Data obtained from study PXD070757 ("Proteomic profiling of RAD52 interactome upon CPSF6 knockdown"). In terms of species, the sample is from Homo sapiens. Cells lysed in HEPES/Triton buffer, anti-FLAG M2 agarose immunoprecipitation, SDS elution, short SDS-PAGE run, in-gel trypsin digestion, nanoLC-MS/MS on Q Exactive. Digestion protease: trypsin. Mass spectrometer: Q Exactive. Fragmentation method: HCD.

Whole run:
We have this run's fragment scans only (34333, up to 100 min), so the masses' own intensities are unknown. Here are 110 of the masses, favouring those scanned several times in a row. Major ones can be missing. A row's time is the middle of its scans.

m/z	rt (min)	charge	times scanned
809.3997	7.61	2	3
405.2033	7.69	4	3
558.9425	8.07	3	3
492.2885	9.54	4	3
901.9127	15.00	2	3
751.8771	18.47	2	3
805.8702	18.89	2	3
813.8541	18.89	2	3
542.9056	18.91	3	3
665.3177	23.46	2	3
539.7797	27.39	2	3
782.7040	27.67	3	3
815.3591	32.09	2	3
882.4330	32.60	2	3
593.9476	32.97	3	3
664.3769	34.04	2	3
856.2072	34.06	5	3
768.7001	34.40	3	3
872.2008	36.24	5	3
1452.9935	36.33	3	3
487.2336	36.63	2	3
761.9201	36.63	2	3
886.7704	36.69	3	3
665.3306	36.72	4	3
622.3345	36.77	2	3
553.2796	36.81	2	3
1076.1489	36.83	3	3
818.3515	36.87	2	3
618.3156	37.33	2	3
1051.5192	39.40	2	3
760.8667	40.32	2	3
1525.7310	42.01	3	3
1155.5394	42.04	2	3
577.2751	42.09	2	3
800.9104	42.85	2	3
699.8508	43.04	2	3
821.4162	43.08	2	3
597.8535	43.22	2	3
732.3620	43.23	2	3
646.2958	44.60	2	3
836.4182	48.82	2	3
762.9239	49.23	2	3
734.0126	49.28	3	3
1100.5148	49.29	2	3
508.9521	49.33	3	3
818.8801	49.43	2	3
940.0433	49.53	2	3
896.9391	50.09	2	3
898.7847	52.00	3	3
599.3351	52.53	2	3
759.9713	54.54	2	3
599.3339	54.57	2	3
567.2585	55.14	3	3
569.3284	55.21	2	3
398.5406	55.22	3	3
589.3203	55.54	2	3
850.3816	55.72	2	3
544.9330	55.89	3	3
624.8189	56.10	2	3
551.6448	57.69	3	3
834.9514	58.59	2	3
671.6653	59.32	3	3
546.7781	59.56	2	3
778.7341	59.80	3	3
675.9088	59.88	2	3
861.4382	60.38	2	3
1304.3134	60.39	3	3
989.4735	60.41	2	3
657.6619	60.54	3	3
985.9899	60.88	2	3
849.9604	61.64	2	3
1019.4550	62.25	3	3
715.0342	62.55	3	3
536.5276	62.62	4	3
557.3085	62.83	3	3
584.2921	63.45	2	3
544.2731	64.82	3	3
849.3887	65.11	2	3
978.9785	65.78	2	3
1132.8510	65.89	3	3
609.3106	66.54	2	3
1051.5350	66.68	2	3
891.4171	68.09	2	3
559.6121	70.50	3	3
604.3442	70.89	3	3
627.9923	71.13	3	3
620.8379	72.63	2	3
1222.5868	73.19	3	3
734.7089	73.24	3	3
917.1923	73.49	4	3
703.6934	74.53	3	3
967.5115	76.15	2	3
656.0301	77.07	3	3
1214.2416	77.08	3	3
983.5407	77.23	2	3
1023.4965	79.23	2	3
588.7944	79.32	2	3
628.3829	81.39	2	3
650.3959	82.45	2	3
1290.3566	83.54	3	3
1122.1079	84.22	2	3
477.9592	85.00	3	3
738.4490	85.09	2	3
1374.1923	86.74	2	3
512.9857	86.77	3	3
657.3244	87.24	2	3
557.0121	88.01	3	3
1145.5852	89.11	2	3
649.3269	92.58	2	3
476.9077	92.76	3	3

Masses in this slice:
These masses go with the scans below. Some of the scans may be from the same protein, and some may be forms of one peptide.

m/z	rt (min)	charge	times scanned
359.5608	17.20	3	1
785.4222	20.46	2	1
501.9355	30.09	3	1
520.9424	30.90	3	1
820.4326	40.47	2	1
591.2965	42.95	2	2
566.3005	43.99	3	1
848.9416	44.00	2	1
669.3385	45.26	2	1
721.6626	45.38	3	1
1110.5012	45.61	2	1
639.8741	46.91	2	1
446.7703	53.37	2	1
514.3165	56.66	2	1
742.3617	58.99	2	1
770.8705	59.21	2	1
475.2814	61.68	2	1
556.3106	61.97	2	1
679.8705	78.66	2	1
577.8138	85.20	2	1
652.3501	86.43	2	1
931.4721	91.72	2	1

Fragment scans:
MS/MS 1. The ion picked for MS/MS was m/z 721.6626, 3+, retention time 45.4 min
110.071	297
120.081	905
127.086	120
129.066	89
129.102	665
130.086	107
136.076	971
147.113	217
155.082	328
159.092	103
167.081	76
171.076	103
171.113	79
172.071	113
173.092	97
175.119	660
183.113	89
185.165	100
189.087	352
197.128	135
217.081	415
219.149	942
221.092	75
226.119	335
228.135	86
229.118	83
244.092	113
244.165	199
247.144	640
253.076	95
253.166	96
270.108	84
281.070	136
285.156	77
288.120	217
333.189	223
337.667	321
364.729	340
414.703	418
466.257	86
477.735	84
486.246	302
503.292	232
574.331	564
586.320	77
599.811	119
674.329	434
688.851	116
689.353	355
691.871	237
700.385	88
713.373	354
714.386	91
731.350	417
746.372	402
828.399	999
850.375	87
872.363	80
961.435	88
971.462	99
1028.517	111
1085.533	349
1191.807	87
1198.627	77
Assignment: AENNSEVGASGYGVPGPTWDR (0.90)
From: ATP-dependent RNA helicase A (DHX9, Q08211)
Ions assigned:
175.12 → y1
674.33 → y5
337.67 → y5++
731.35 → y6
828.40 → y7
414.70 → y7++
173.09 → a2
228.14 → internal VGA
136.08 → immonium Y
159.09 → immonium W

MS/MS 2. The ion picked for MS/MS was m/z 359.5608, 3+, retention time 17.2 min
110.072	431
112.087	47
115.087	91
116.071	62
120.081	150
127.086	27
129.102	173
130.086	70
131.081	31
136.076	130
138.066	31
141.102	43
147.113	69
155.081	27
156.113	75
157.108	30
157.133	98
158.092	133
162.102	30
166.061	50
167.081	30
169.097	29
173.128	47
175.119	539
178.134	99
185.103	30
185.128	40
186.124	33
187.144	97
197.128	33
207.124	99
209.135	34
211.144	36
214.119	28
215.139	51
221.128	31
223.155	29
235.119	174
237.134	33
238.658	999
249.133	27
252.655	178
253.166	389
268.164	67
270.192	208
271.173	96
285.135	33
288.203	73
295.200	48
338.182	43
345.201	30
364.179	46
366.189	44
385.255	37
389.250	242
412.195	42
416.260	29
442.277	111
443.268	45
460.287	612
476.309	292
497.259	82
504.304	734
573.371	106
Assignment: IRPHIATLR (0.99)
From: Pumilio homolog 1 (PUM1, Q14671)
Ions assigned:
175.12 → y1
288.20 → y2
389.25 → y3
460.29 → y4
573.37 → y5
270.19 → b2
504.30 → b4
252.66 → b4++
157.11 → y1-H2O
158.09 → y1-NH3
271.17 → y2-NH3
186.12 → y3-H2O++
442.28 → y4-H2O
253.17 → b2-NH3
127.09 → b2-NH3++
476.31 → a4
157.13 → internal IA-CO
185.13 → internal IA
187.14 → internal TL-CO
197.13 → internal TL-H2O
207.12 → internal PH-CO
215.14 → internal TL
235.12 → internal PH
110.07 → immonium H
112.09 → immonium R-NH3

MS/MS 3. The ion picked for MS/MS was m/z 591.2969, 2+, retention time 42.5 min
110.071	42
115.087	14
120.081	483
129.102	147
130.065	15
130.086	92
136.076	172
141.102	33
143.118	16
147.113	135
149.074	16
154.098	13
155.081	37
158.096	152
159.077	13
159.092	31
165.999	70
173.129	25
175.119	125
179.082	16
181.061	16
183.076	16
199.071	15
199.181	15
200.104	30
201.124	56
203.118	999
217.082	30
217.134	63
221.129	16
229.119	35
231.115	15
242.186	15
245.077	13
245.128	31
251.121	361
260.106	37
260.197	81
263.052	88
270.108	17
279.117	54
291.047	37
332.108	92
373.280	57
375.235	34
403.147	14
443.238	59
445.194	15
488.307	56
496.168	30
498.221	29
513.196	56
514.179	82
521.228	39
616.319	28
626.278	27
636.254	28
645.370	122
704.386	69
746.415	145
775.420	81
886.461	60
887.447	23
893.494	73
Assignment: FMQASEDLLK (0.99)
From: a variant or close relative of Nucleoside diphosphate kinase B (NME2, P22392)
Ions assigned:
147.11 → y1
260.20 → y2
373.28 → y3
488.31 → y4
704.39 → y6
775.42 → y7
279.12 → b2
129.10 → y1-H2O
130.09 → y1-NH3
242.19 → y2-H2O
886.46 → y8-NH3
443.24 → y8-H2O++
251.12 → a2
332.11 → internal SED
403.15 → internal ASED
445.19 → internal SEDL
120.08 → immonium F

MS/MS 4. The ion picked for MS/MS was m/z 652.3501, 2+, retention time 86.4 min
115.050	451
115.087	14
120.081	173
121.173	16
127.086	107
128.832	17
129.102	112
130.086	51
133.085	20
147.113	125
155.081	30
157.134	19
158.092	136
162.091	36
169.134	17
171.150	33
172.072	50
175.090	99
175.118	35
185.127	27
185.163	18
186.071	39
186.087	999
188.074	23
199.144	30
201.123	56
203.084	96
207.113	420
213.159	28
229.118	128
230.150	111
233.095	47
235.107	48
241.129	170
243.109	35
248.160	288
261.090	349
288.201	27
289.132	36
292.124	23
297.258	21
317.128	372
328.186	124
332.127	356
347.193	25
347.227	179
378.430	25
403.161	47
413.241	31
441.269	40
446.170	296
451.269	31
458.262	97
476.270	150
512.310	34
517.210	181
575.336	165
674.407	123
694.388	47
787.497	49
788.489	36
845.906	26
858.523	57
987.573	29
Assignment: (carb)-AAMEALVVEVTK (0.90)
From: ATP-dependent RNA helicase A (DHX9, Q08211)
Ions assigned:
147.11 → y1
248.16 → y2
347.23 → y3
476.27 → y4
575.34 → y5
674.41 → y6
787.50 → y7
858.52 → y8
987.57 → y9
115.05 → b1
186.09 → b2
317.13 → b3
446.17 → b4
517.21 → b5
129.10 → y1-H2O
130.09 → y1-NH3
230.15 → y2-H2O
458.26 → y4-H2O
158.09 → a2
289.13 → a3
157.13 → internal AL-CO
171.15 → internal VV-CO
175.09 → internal AM-CO
185.13 → internal AL
185.16 → internal LV-CO
199.14 → internal VV
201.12 → internal VT
203.08 → internal AM
213.16 → internal LV
229.12 → internal VE
233.10 → internal ME-CO
261.09 → internal ME
328.19 → internal VVE
332.13 → internal AME
403.16 → internal AMEA
413.24 → internal EALV
441.27 → internal LVVE

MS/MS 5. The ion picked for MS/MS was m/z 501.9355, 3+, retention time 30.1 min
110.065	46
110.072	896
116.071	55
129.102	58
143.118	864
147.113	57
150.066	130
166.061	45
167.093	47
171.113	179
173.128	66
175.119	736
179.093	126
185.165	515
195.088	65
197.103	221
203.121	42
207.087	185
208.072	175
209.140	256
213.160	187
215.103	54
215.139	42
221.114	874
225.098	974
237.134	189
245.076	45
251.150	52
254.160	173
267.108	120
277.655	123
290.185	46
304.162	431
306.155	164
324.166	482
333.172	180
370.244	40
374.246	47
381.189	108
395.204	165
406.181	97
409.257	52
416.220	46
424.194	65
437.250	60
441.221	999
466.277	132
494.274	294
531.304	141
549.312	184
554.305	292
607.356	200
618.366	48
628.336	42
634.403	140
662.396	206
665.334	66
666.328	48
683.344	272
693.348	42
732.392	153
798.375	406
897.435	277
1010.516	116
Assignment: GISHVIVDEIHER (0.99)
From: ATP-dependent RNA helicase A (DHX9, Q08211)
Ions assigned:
175.12 → y1
304.16 → y2
441.22 → y3
221.11 → y3++
554.31 → y4
277.66 → y4++
683.34 → y5
798.38 → y6
897.44 → y7
416.22 → y10+++
171.11 → b2
395.20 → b4
494.27 → b5
607.36 → b6
424.19 → y3-NH3
333.17 → y5-H2O++
143.12 → a2
466.28 → a5
185.17 → internal VI-CO
197.10 → internal SH-CO
207.09 → internal SH-H2O
209.14 → internal HV-CO
213.16 → internal VI
215.10 → internal VD
225.10 → internal SH
237.13 → internal HV
245.08 → internal DE
251.15 → internal IH
267.11 → internal HE
306.16 → internal SHV-H2O
324.17 → internal SHV
437.25 → internal ISHV
110.07 → immonium H

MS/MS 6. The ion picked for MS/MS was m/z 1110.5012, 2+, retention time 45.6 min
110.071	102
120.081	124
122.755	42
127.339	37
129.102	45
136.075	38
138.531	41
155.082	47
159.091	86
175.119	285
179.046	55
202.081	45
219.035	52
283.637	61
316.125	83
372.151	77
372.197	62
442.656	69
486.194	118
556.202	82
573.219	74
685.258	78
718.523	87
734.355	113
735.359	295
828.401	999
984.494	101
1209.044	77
Assignment: (cam)-AENNSEVGASGYGVPGPTWDR (0.40)
From: ATP-dependent RNA helicase A (DHX9, Q08211), if the peptide is right
Ions assigned:
175.12 → y1
828.40 → y7
984.49 → y9
372.15 → b3
486.19 → b4
556.20 → b5-NH3
155.08 → internal PG
202.08 → internal NS
316.13 → internal NNS
136.08 → immonium Y
159.09 → immonium W

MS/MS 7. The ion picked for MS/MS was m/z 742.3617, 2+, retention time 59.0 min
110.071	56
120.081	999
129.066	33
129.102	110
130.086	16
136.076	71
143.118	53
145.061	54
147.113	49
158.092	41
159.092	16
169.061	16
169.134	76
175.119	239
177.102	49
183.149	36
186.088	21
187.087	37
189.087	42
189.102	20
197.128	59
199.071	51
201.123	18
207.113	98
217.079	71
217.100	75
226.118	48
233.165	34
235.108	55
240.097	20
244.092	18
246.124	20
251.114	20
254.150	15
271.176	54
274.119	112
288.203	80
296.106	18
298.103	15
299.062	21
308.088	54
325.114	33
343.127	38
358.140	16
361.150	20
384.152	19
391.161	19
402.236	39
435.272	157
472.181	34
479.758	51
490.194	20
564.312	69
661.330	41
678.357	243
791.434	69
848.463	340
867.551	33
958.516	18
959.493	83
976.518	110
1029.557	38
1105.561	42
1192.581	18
Assignment: GSFSEQGINEFLR (0.99)
From: Protein disulfide-isomerase A6 (PDIA6, Q15084)
Ions assigned:
175.12 → y1
288.20 → y2
435.27 → y3
564.31 → y4
678.36 → y5
791.43 → y6
848.46 → y7
976.52 → y8
1105.56 → y9
145.06 → b2
158.09 → y1-NH3
271.18 → y2-NH3
661.33 → y5-NH3
958.52 → y8-H2O
959.49 → y8-NH3
479.76 → y8-H2O++
274.12 → b3-H2O
361.15 → b4-H2O
490.19 → b5-H2O
186.09 → internal QG
207.11 → internal SF-CO
235.11 → internal SF
244.09 → internal NE
391.16 → internal NEF
120.08 → immonium F

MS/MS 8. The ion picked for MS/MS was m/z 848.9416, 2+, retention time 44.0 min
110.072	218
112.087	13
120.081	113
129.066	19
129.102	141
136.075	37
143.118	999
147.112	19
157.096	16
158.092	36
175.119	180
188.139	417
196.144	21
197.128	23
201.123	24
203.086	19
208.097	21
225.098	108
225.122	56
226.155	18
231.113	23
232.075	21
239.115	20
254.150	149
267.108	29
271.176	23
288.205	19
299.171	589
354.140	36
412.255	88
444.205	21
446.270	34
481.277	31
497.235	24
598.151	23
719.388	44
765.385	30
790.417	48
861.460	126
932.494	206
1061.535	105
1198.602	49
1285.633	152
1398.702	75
Assignment: (cam)-LQISHEAAAC(cam)ITGLR (0.75)
From: ATP-dependent RNA helicase A (DHX9, Q08211), if the peptide is right
Ions assigned:
175.12 → y1
288.21 → y2
446.27 → y4
719.39 → y6
790.42 → y7
861.46 → y8
932.49 → y9
1061.54 → y10
1198.60 → y11
1285.63 → y12
1398.70 → y13
299.17 → b2
412.26 → b3
765.39 → b6
158.09 → y1-NH3
481.28 → b4-H2O
143.12 → a1
271.18 → a2
201.12 → internal IS
225.10 → internal SH
232.08 → internal AC(cam)
239.12 → internal HE-CO
267.11 → internal HE
354.14 → internal SHE
110.07 → immonium H
112.09 → immonium R-NH3

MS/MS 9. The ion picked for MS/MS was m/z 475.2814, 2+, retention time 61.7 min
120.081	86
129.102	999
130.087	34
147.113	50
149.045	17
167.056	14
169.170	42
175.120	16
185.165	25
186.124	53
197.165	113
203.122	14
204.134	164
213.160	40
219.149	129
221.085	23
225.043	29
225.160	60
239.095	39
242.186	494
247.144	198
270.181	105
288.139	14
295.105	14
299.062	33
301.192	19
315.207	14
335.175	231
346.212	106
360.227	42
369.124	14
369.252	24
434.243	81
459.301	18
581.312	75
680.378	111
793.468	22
Assignment: (cam)-VLVFVMGK (0.90)
From: Profilin-2 (PFN2, P35080)
Ions assigned:
147.11 → y1
204.13 → y2
335.18 → y3
434.24 → y4
581.31 → y5
680.38 → y6
793.47 → y7
270.18 → b2
369.25 → b3
130.09 → y1-NH3
186.12 → y2-H2O
129.10 → a1
242.19 → a2
185.17 → internal LV-CO
213.16 → internal LV
219.15 → internal VF-CO
247.14 → internal VF
288.14 → internal VMG
346.21 → internal VFV
360.23 → internal LVF
459.30 → internal LVFV
120.08 → immonium F

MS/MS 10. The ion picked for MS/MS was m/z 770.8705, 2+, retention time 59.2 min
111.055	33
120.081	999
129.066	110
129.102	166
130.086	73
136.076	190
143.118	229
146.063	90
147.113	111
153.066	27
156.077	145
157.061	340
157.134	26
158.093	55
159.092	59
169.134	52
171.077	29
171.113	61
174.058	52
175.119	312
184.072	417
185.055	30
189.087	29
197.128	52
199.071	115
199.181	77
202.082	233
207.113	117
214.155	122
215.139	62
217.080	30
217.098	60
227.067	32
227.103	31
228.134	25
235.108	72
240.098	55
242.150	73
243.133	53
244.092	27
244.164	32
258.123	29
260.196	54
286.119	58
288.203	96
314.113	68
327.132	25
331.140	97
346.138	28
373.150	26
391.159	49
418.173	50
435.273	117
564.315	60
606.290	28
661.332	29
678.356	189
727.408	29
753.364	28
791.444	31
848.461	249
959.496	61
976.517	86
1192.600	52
Relative to scan 7, the neutral mass is about 57.02 Da heavier. The peaks in common include that scan's y1, y2, y3, y4, y5, y6, y7 and y8. Shifted by that mass: that scan's b2 to 202.08.
Assignment: (cam)-GSFSEQGINEFLR (0.70)
From: Protein disulfide-isomerase A6 (PDIA6, Q15084), if the peptide is right
Ions assigned:
175.12 → y1
288.20 → y2
435.27 → y3
564.32 → y4
678.36 → y5
791.44 → y6
848.46 → y7
976.52 → y8
1192.60 → y10
202.08 → b2
158.09 → y1-NH3
661.33 → y5-NH3
959.50 → y8-NH3
184.07 → b2-H2O
331.14 → b3-H2O
418.17 → b4-H2O
143.12 → internal GI-CO
171.11 → internal GI
189.09 → internal SE-CO
199.07 → internal SE-H2O
207.11 → internal SF-CO
217.08 → internal SE
217.10 → internal SF-H2O
228.13 → internal IN
235.11 → internal SF
244.09 → internal NE
373.15 → internal NEF-H2O
391.16 → internal NEF
120.08 → immonium F

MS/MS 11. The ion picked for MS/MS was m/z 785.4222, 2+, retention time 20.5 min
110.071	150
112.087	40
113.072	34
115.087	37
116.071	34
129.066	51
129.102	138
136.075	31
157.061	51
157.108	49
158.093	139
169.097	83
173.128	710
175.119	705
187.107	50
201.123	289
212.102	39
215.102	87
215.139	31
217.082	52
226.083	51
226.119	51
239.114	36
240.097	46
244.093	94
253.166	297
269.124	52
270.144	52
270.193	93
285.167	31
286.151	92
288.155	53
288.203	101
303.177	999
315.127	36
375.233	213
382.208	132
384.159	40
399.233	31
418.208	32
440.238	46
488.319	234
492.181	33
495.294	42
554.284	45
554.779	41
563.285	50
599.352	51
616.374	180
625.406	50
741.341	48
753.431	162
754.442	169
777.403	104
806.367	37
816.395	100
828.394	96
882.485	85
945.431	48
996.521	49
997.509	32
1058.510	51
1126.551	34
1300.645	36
Assignment: LREILEQQQQER (0.95)
From: Zinc finger protein 277 (ZNF277, Q9NRM2)
Ions assigned:
175.12 → y1
816.40 → y6
945.43 → y7
1058.51 → y8
1300.65 → y10
270.19 → b2
399.23 → b3
625.41 → b5
754.44 → b6
157.11 → y1-H2O
158.09 → y1-NH3
286.15 → y2-H2O
253.17 → b2-NH3
382.21 → b3-NH3
495.29 → b4-NH3
112.09 → immonium R-NH3

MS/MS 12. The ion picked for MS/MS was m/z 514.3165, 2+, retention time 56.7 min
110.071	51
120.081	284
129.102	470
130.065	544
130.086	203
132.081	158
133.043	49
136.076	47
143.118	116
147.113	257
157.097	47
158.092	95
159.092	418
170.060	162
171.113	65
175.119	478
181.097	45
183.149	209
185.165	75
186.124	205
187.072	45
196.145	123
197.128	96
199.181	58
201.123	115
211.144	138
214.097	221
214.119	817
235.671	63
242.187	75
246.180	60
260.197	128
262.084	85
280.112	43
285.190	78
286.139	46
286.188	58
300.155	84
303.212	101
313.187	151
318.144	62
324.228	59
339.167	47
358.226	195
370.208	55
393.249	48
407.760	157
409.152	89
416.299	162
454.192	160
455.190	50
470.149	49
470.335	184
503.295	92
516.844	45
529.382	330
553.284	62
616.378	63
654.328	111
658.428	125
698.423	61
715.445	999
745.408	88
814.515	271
Assignment: (carb)-GLVGEIIKR (0.90)
From: Nucleoside diphosphate kinase B (NME2, P22392) (or a close relative)
Ions assigned:
175.12 → y1
303.21 → y2
416.30 → y3
529.38 → y4
658.43 → y5
715.45 → y6
358.23 → y6++
814.52 → y7
407.76 → y7++
214.12 → b2
313.19 → b3
370.21 → b4
158.09 → y1-NH3
286.19 → y2-NH3
698.42 → y6-NH3
186.12 → a2
285.19 → a3
129.10 → internal VG-CO
157.10 → internal VG
187.07 → internal GE
242.19 → internal IK
286.14 → internal VGE
300.16 → internal GEI

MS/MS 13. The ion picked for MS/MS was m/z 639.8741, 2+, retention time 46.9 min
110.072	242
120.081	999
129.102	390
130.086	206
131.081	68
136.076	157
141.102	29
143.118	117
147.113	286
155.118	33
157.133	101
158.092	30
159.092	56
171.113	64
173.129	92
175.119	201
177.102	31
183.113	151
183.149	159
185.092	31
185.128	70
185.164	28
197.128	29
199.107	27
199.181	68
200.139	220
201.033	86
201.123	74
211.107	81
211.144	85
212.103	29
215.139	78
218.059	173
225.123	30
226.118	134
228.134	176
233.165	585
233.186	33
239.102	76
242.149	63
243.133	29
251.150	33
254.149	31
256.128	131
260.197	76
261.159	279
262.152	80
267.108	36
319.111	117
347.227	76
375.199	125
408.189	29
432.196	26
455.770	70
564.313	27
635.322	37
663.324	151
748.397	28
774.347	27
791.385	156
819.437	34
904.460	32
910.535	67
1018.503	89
Assignment: (cam)-TPLHEIALSIK (0.60)
From: ATP-dependent RNA helicase A (DHX9, Q08211), if the peptide is right
Ions assigned:
147.11 → y1
260.20 → y2
347.23 → y3
910.54 → y8
455.77 → y8++
256.13 → b2
635.32 → b5
748.40 → b6
819.44 → b7
129.10 → y1-H2O
130.09 → y1-NH3
131.08 → a1
228.13 → a2
110.07 → immonium H

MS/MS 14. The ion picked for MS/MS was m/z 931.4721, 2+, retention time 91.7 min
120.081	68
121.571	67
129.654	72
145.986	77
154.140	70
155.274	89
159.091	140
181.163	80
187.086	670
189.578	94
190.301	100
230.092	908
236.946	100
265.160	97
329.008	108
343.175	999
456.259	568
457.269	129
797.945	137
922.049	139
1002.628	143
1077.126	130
Assignment: WDGEPM(ox)QGLLQRFLR (0.60)
From: Cortactin-binding protein 2 (CTTNBP2, Q8WZ74), if the peptide is right
Ions assigned:
1002.63 → y8
120.08 → immonium F
159.09 → immonium W

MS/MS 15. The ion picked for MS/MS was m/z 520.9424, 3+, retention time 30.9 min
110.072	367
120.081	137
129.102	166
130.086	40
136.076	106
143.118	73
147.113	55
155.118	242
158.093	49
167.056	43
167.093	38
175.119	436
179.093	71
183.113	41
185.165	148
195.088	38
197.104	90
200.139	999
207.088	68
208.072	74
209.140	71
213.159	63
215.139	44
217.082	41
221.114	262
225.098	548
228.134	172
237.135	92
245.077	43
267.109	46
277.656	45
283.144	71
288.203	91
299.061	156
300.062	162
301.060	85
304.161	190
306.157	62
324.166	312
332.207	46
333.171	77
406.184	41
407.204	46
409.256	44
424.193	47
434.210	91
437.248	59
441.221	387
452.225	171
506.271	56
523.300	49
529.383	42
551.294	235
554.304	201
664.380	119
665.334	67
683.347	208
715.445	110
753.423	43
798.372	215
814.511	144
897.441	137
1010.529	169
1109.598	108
Against scan 5, this peptide measures about 57.02 Da heavier. The peaks in common include scan 5's y2, y3, y3++, y4, y4++, y5, y6 and y7. Shifted by that mass: that scan's b2 to 228.13, b4 to 452.23, b5 to 551.29, b6 to 664.38.
Assignment: (cam)-GISHVIVDEIHER (0.75)
From: ATP-dependent RNA helicase A (DHX9, Q08211), if the peptide is right
Ions assigned:
175.12 → y1
304.16 → y2
441.22 → y3
221.11 → y3++
554.30 → y4
277.66 → y4++
683.35 → y5
798.37 → y6
897.44 → y7
1010.53 → y8
1109.60 → y9
228.13 → b2
452.23 → b4
551.29 → b5
664.38 → b6
158.09 → y1-NH3
424.19 → y3-NH3
665.33 → y5-H2O
333.17 → y5-H2O++
200.14 → a2
523.30 → a5
185.17 → internal VI-CO
197.10 → internal SH-CO
207.09 → internal SH-H2O
209.14 → internal HV-CO
213.16 → internal VI
217.08 → internal DE-CO
225.10 → internal SH
237.14 → internal HV
245.08 → internal DE
267.11 → internal HE
306.16 → internal SHV-H2O
324.17 → internal SHV
437.25 → internal ISHV
110.07 → immonium H

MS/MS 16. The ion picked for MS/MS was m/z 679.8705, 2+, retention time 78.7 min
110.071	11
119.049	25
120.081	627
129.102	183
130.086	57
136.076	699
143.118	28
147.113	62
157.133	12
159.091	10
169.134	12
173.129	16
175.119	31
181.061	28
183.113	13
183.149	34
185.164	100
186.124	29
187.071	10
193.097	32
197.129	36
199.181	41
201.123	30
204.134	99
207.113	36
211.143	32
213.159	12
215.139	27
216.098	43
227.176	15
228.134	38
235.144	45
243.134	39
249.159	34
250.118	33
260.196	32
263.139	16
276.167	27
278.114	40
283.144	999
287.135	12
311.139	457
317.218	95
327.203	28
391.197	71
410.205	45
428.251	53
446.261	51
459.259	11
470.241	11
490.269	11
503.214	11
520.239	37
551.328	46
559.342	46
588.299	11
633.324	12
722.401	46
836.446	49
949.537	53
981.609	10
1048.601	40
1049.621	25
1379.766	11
Assignment: FYVINYLELGK (0.99)
From: Zinc finger protein 277 (ZNF277, Q9NRM2)
Ions assigned:
147.11 → y1
204.13 → y2
317.22 → y3
446.26 → y4
559.34 → y5
722.40 → y6
836.45 → y7
949.54 → y8
1048.60 → y9
311.14 → b2
410.21 → b3
129.10 → y1-H2O
130.09 → y1-NH3
186.12 → y2-H2O
428.25 → y4-H2O
283.14 → a2
185.16 → internal VI-CO
213.16 → internal VI
215.14 → internal LE-CO
228.13 → internal IN
235.14 → internal YV-CO
243.13 → internal LE
250.12 → internal NY-CO
263.14 → internal YV
278.11 → internal NY
327.20 → internal VIN
391.20 → internal INY
490.27 → internal YVIN
520.24 → internal NYLE
120.08 → immonium F
136.08 → immonium Y

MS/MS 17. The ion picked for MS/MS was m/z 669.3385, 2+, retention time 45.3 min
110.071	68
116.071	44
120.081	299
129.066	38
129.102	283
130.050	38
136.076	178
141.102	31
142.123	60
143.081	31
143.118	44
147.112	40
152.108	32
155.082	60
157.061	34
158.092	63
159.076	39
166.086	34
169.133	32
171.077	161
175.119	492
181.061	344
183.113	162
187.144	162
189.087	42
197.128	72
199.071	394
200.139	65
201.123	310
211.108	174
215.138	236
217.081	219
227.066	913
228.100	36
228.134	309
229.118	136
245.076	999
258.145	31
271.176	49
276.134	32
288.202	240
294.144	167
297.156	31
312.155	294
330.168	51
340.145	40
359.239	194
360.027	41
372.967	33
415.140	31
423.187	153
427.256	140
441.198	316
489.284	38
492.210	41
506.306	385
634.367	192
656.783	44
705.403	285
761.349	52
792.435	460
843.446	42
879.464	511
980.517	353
Assignment: EDITSSAQFALR (0.99)
From: Zinc finger RNA-binding protein (ZFR, Q96KR1)
Ions assigned:
175.12 → y1
288.20 → y2
359.24 → y3
506.31 → y4
634.37 → y5
705.40 → y6
792.44 → y7
879.46 → y8
980.52 → y9
245.08 → b2
158.09 → y1-NH3
271.18 → y2-NH3
489.28 → y4-NH3
227.07 → b2-H2O
340.15 → b3-H2O
441.20 → b4-H2O
217.08 → a2
330.17 → a3
159.08 → internal SA
171.08 → internal TS-H2O
187.14 → internal IT-CO
189.09 → internal TS
197.13 → internal IT-H2O
201.12 → internal DI-CO
215.14 → internal IT
229.12 → internal DI
276.13 → internal QF
120.08 → immonium F

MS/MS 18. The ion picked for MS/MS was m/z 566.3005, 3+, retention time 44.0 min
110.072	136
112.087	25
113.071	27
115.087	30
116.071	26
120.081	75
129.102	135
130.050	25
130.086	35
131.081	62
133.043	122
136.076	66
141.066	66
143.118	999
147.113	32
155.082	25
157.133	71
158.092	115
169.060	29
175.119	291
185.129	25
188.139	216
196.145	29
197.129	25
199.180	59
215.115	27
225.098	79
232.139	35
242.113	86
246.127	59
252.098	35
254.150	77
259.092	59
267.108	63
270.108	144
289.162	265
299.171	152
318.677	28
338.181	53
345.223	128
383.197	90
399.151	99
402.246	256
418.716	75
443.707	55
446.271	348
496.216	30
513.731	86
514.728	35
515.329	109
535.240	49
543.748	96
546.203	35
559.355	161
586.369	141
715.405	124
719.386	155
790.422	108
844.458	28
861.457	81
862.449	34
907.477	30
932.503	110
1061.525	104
Assignment: (cam)-LQISHEAAAC(cam)ITGLR (0.75)
From: ATP-dependent RNA helicase A (DHX9, Q08211), if the peptide is right
Ions assigned:
175.12 → y1
345.22 → y3
446.27 → y4
559.36 → y5
719.39 → y6
790.42 → y7
861.46 → y8
932.50 → y9
299.17 → b2
318.68 → b5++
383.20 → b6++
418.72 → b7++
158.09 → y1-NH3
143.12 → a1
225.10 → internal SH
267.11 → internal HE
338.18 → internal ISH
110.07 → immonium H
112.09 → immonium R-NH3
133.04 → immonium C(cam)

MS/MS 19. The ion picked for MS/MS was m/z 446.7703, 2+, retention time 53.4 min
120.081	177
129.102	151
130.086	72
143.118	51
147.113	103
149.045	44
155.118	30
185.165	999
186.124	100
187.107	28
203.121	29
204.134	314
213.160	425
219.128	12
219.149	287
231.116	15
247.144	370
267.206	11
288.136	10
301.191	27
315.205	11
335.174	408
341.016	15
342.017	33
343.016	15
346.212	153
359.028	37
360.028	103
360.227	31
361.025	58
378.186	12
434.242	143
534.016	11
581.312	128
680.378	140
Against scan 9, the neutral mass is about 57.02 Da lighter. Recurring here: that scan's y1, y2, y3, y4, y5 and y6. Shifted by that mass: that scan's b2 to 213.16.
Assignment: VLVFVMGK (0.99)
From: Profilin-2 (PFN2, P35080)
Ions assigned:
147.11 → y1
204.13 → y2
335.17 → y3
434.24 → y4
581.31 → y5
680.38 → y6
213.16 → b2
129.10 → y1-H2O
130.09 → y1-NH3
186.12 → y2-H2O
187.11 → y2-NH3
185.17 → a2
203.12 → internal VM-CO
219.15 → internal VF-CO
231.12 → internal VM
247.14 → internal VF
288.14 → internal VMG
346.21 → internal VFV
360.23 → internal LVF
378.19 → internal FVM
120.08 → immonium F

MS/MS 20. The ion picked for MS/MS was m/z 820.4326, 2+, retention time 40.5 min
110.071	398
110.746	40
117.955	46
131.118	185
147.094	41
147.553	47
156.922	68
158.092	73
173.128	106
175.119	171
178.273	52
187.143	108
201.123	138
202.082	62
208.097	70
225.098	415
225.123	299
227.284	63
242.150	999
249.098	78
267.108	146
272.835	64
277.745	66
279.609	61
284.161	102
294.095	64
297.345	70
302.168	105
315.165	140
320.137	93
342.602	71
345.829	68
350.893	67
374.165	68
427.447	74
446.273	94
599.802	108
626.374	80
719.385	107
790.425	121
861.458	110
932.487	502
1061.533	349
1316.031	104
Assignment: LQISHEAAAC(cam)ITGLR (0.99)
From: ATP-dependent RNA helicase A (DHX9, Q08211)
Ions assigned:
175.12 → y1
446.27 → y4
719.39 → y6
790.43 → y7
861.46 → y8
932.49 → y9
1061.53 → y10
599.80 → y11++
242.15 → b2
158.09 → y1-NH3
225.12 → b2-NH3
173.13 → internal IS-CO
201.12 → internal IS
225.10 → internal SH
249.10 → internal HE-H2O
267.11 → internal HE
110.07 → immonium H

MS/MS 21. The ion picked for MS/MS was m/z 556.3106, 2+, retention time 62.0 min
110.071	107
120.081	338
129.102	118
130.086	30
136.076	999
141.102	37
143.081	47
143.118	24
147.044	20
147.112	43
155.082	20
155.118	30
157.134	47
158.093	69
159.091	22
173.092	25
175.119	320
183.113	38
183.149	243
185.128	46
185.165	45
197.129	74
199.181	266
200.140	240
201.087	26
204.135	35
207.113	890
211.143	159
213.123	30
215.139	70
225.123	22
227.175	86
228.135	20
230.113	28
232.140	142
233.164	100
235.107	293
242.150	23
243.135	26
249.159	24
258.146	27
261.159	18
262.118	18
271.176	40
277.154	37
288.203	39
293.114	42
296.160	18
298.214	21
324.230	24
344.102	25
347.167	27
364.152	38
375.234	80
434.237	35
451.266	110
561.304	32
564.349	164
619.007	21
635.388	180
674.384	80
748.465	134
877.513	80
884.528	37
Assignment: AYELALYLR (0.99)
From: a variant or close relative of Profilin-2 (PFN2, P35080)
Ions assigned:
175.12 → y1
288.20 → y2
451.27 → y3
564.35 → y4
635.39 → y5
748.47 → y6
877.51 → y7
235.11 → b2
364.15 → b3
158.09 → y1-NH3
271.18 → y2-NH3
434.24 → y3-NH3
207.11 → a2
157.13 → internal LA-CO
185.13 → internal LA
215.14 → internal EL-CO
225.12 → internal EL-H2O
243.14 → internal EL
249.16 → internal LY-CO
277.15 → internal LY
293.11 → internal YE
298.21 → internal LAL
136.08 → immonium Y

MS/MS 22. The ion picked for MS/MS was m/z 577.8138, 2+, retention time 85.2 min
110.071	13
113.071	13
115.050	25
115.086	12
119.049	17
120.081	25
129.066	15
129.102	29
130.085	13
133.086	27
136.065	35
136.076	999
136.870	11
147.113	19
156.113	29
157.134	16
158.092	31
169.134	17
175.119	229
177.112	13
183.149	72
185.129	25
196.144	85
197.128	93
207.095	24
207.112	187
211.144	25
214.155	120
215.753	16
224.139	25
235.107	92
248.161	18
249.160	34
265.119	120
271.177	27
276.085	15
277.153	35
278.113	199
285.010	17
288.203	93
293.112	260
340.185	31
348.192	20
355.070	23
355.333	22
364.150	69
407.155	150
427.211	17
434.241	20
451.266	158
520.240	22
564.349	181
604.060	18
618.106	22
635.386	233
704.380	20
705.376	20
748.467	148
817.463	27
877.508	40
Relative to scan 21, the neutral mass is about 43.01 Da heavier. Shared peaks include that scan's y1, y2, y3, y4, y5, y6 and y7. Moved by the same mass: that scan's b2 to 278.11, b3 to 407.16.
Assignment: (carb)-AYELALYLR (0.90)
From: a variant or close relative of Profilin-2 (PFN2, P35080)
Ions assigned:
175.12 → y1
288.20 → y2
451.27 → y3
564.35 → y4
635.39 → y5
748.47 → y6
877.51 → y7
115.05 → b1
278.11 → b2
407.16 → b3
520.24 → b4
158.09 → y1-NH3
271.18 → y2-NH3
434.24 → y3-NH3
157.13 → internal LA-CO
185.13 → internal LA
249.16 → internal LY-CO
265.12 → internal YE-CO
277.15 → internal LY
293.11 → internal YE
348.19 → internal ALY
136.08 → immonium Y

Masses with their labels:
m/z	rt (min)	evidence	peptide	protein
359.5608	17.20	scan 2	IRPHIATLR	PUM1
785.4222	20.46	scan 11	LREILEQQQQER	ZNF277
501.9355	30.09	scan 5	GISHVIVDEIHER	DHX9
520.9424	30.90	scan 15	(cam)-GISHVIVDEIHER (uncertain)	DHX9, if the peptide is right
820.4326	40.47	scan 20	LQISHEAAAC(cam)ITGLR	DHX9
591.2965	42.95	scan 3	FMQASEDLLK	a variant or close relative of NME2
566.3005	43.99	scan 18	(cam)-LQISHEAAAC(cam)ITGLR (uncertain)	DHX9, if the peptide is right
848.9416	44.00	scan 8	(cam)-LQISHEAAAC(cam)ITGLR (uncertain)	DHX9, if the peptide is right
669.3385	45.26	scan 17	EDITSSAQFALR	ZFR
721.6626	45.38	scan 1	AENNSEVGASGYGVPGPTWDR	DHX9
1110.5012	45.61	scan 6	(cam)-AENNSEVGASGYGVPGPTWDR (only a guess)	DHX9, if the peptide is right
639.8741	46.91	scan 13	(cam)-TPLHEIALSIK (uncertain)	DHX9, if the peptide is right
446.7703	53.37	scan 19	VLVFVMGK	PFN2
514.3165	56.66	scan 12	(carb)-GLVGEIIKR	NME2 (or a close relative)
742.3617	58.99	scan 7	GSFSEQGINEFLR	PDIA6
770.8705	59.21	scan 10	(cam)-GSFSEQGINEFLR (uncertain)	PDIA6, if the peptide is right
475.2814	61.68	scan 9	(cam)-VLVFVMGK	PFN2
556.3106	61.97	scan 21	AYELALYLR	a variant or close relative of PFN2
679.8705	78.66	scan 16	FYVINYLELGK	ZNF277
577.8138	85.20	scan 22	(carb)-AYELALYLR	a variant or close relative of PFN2
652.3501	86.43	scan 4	(carb)-AAMEALVVEVTK	DHX9
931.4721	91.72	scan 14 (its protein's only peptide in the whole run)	WDGEPM(ox)QGLLQRFLR (uncertain)	CTTNBP2, if the peptide is right (rests on one peptide)

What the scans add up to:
- Scans 1, 4, 5 and 20: 4 peptides of ATP-dependent RNA helicase A (DHX9, Q08211). These scans cover residues 121-141, 504-516 and 1090-1116 of its 1270 residues. Scans 6, 8, 13, 15 and 18 may belong here too.
- Scans 3 and 12: 2 peptides of Nucleoside diphosphate kinase B (NME2, P22392) or of its close relatives.
- Scans 9, 19, 21 and 22: 2 peptides of Profilin-2 (PFN2, P35080) or of its close relatives.
- Scans 11 and 16: 2 peptides of Zinc finger protein 277 (ZNF277, Q9NRM2). These scans cover residues 155-166 and 261-271 of its 450 residues.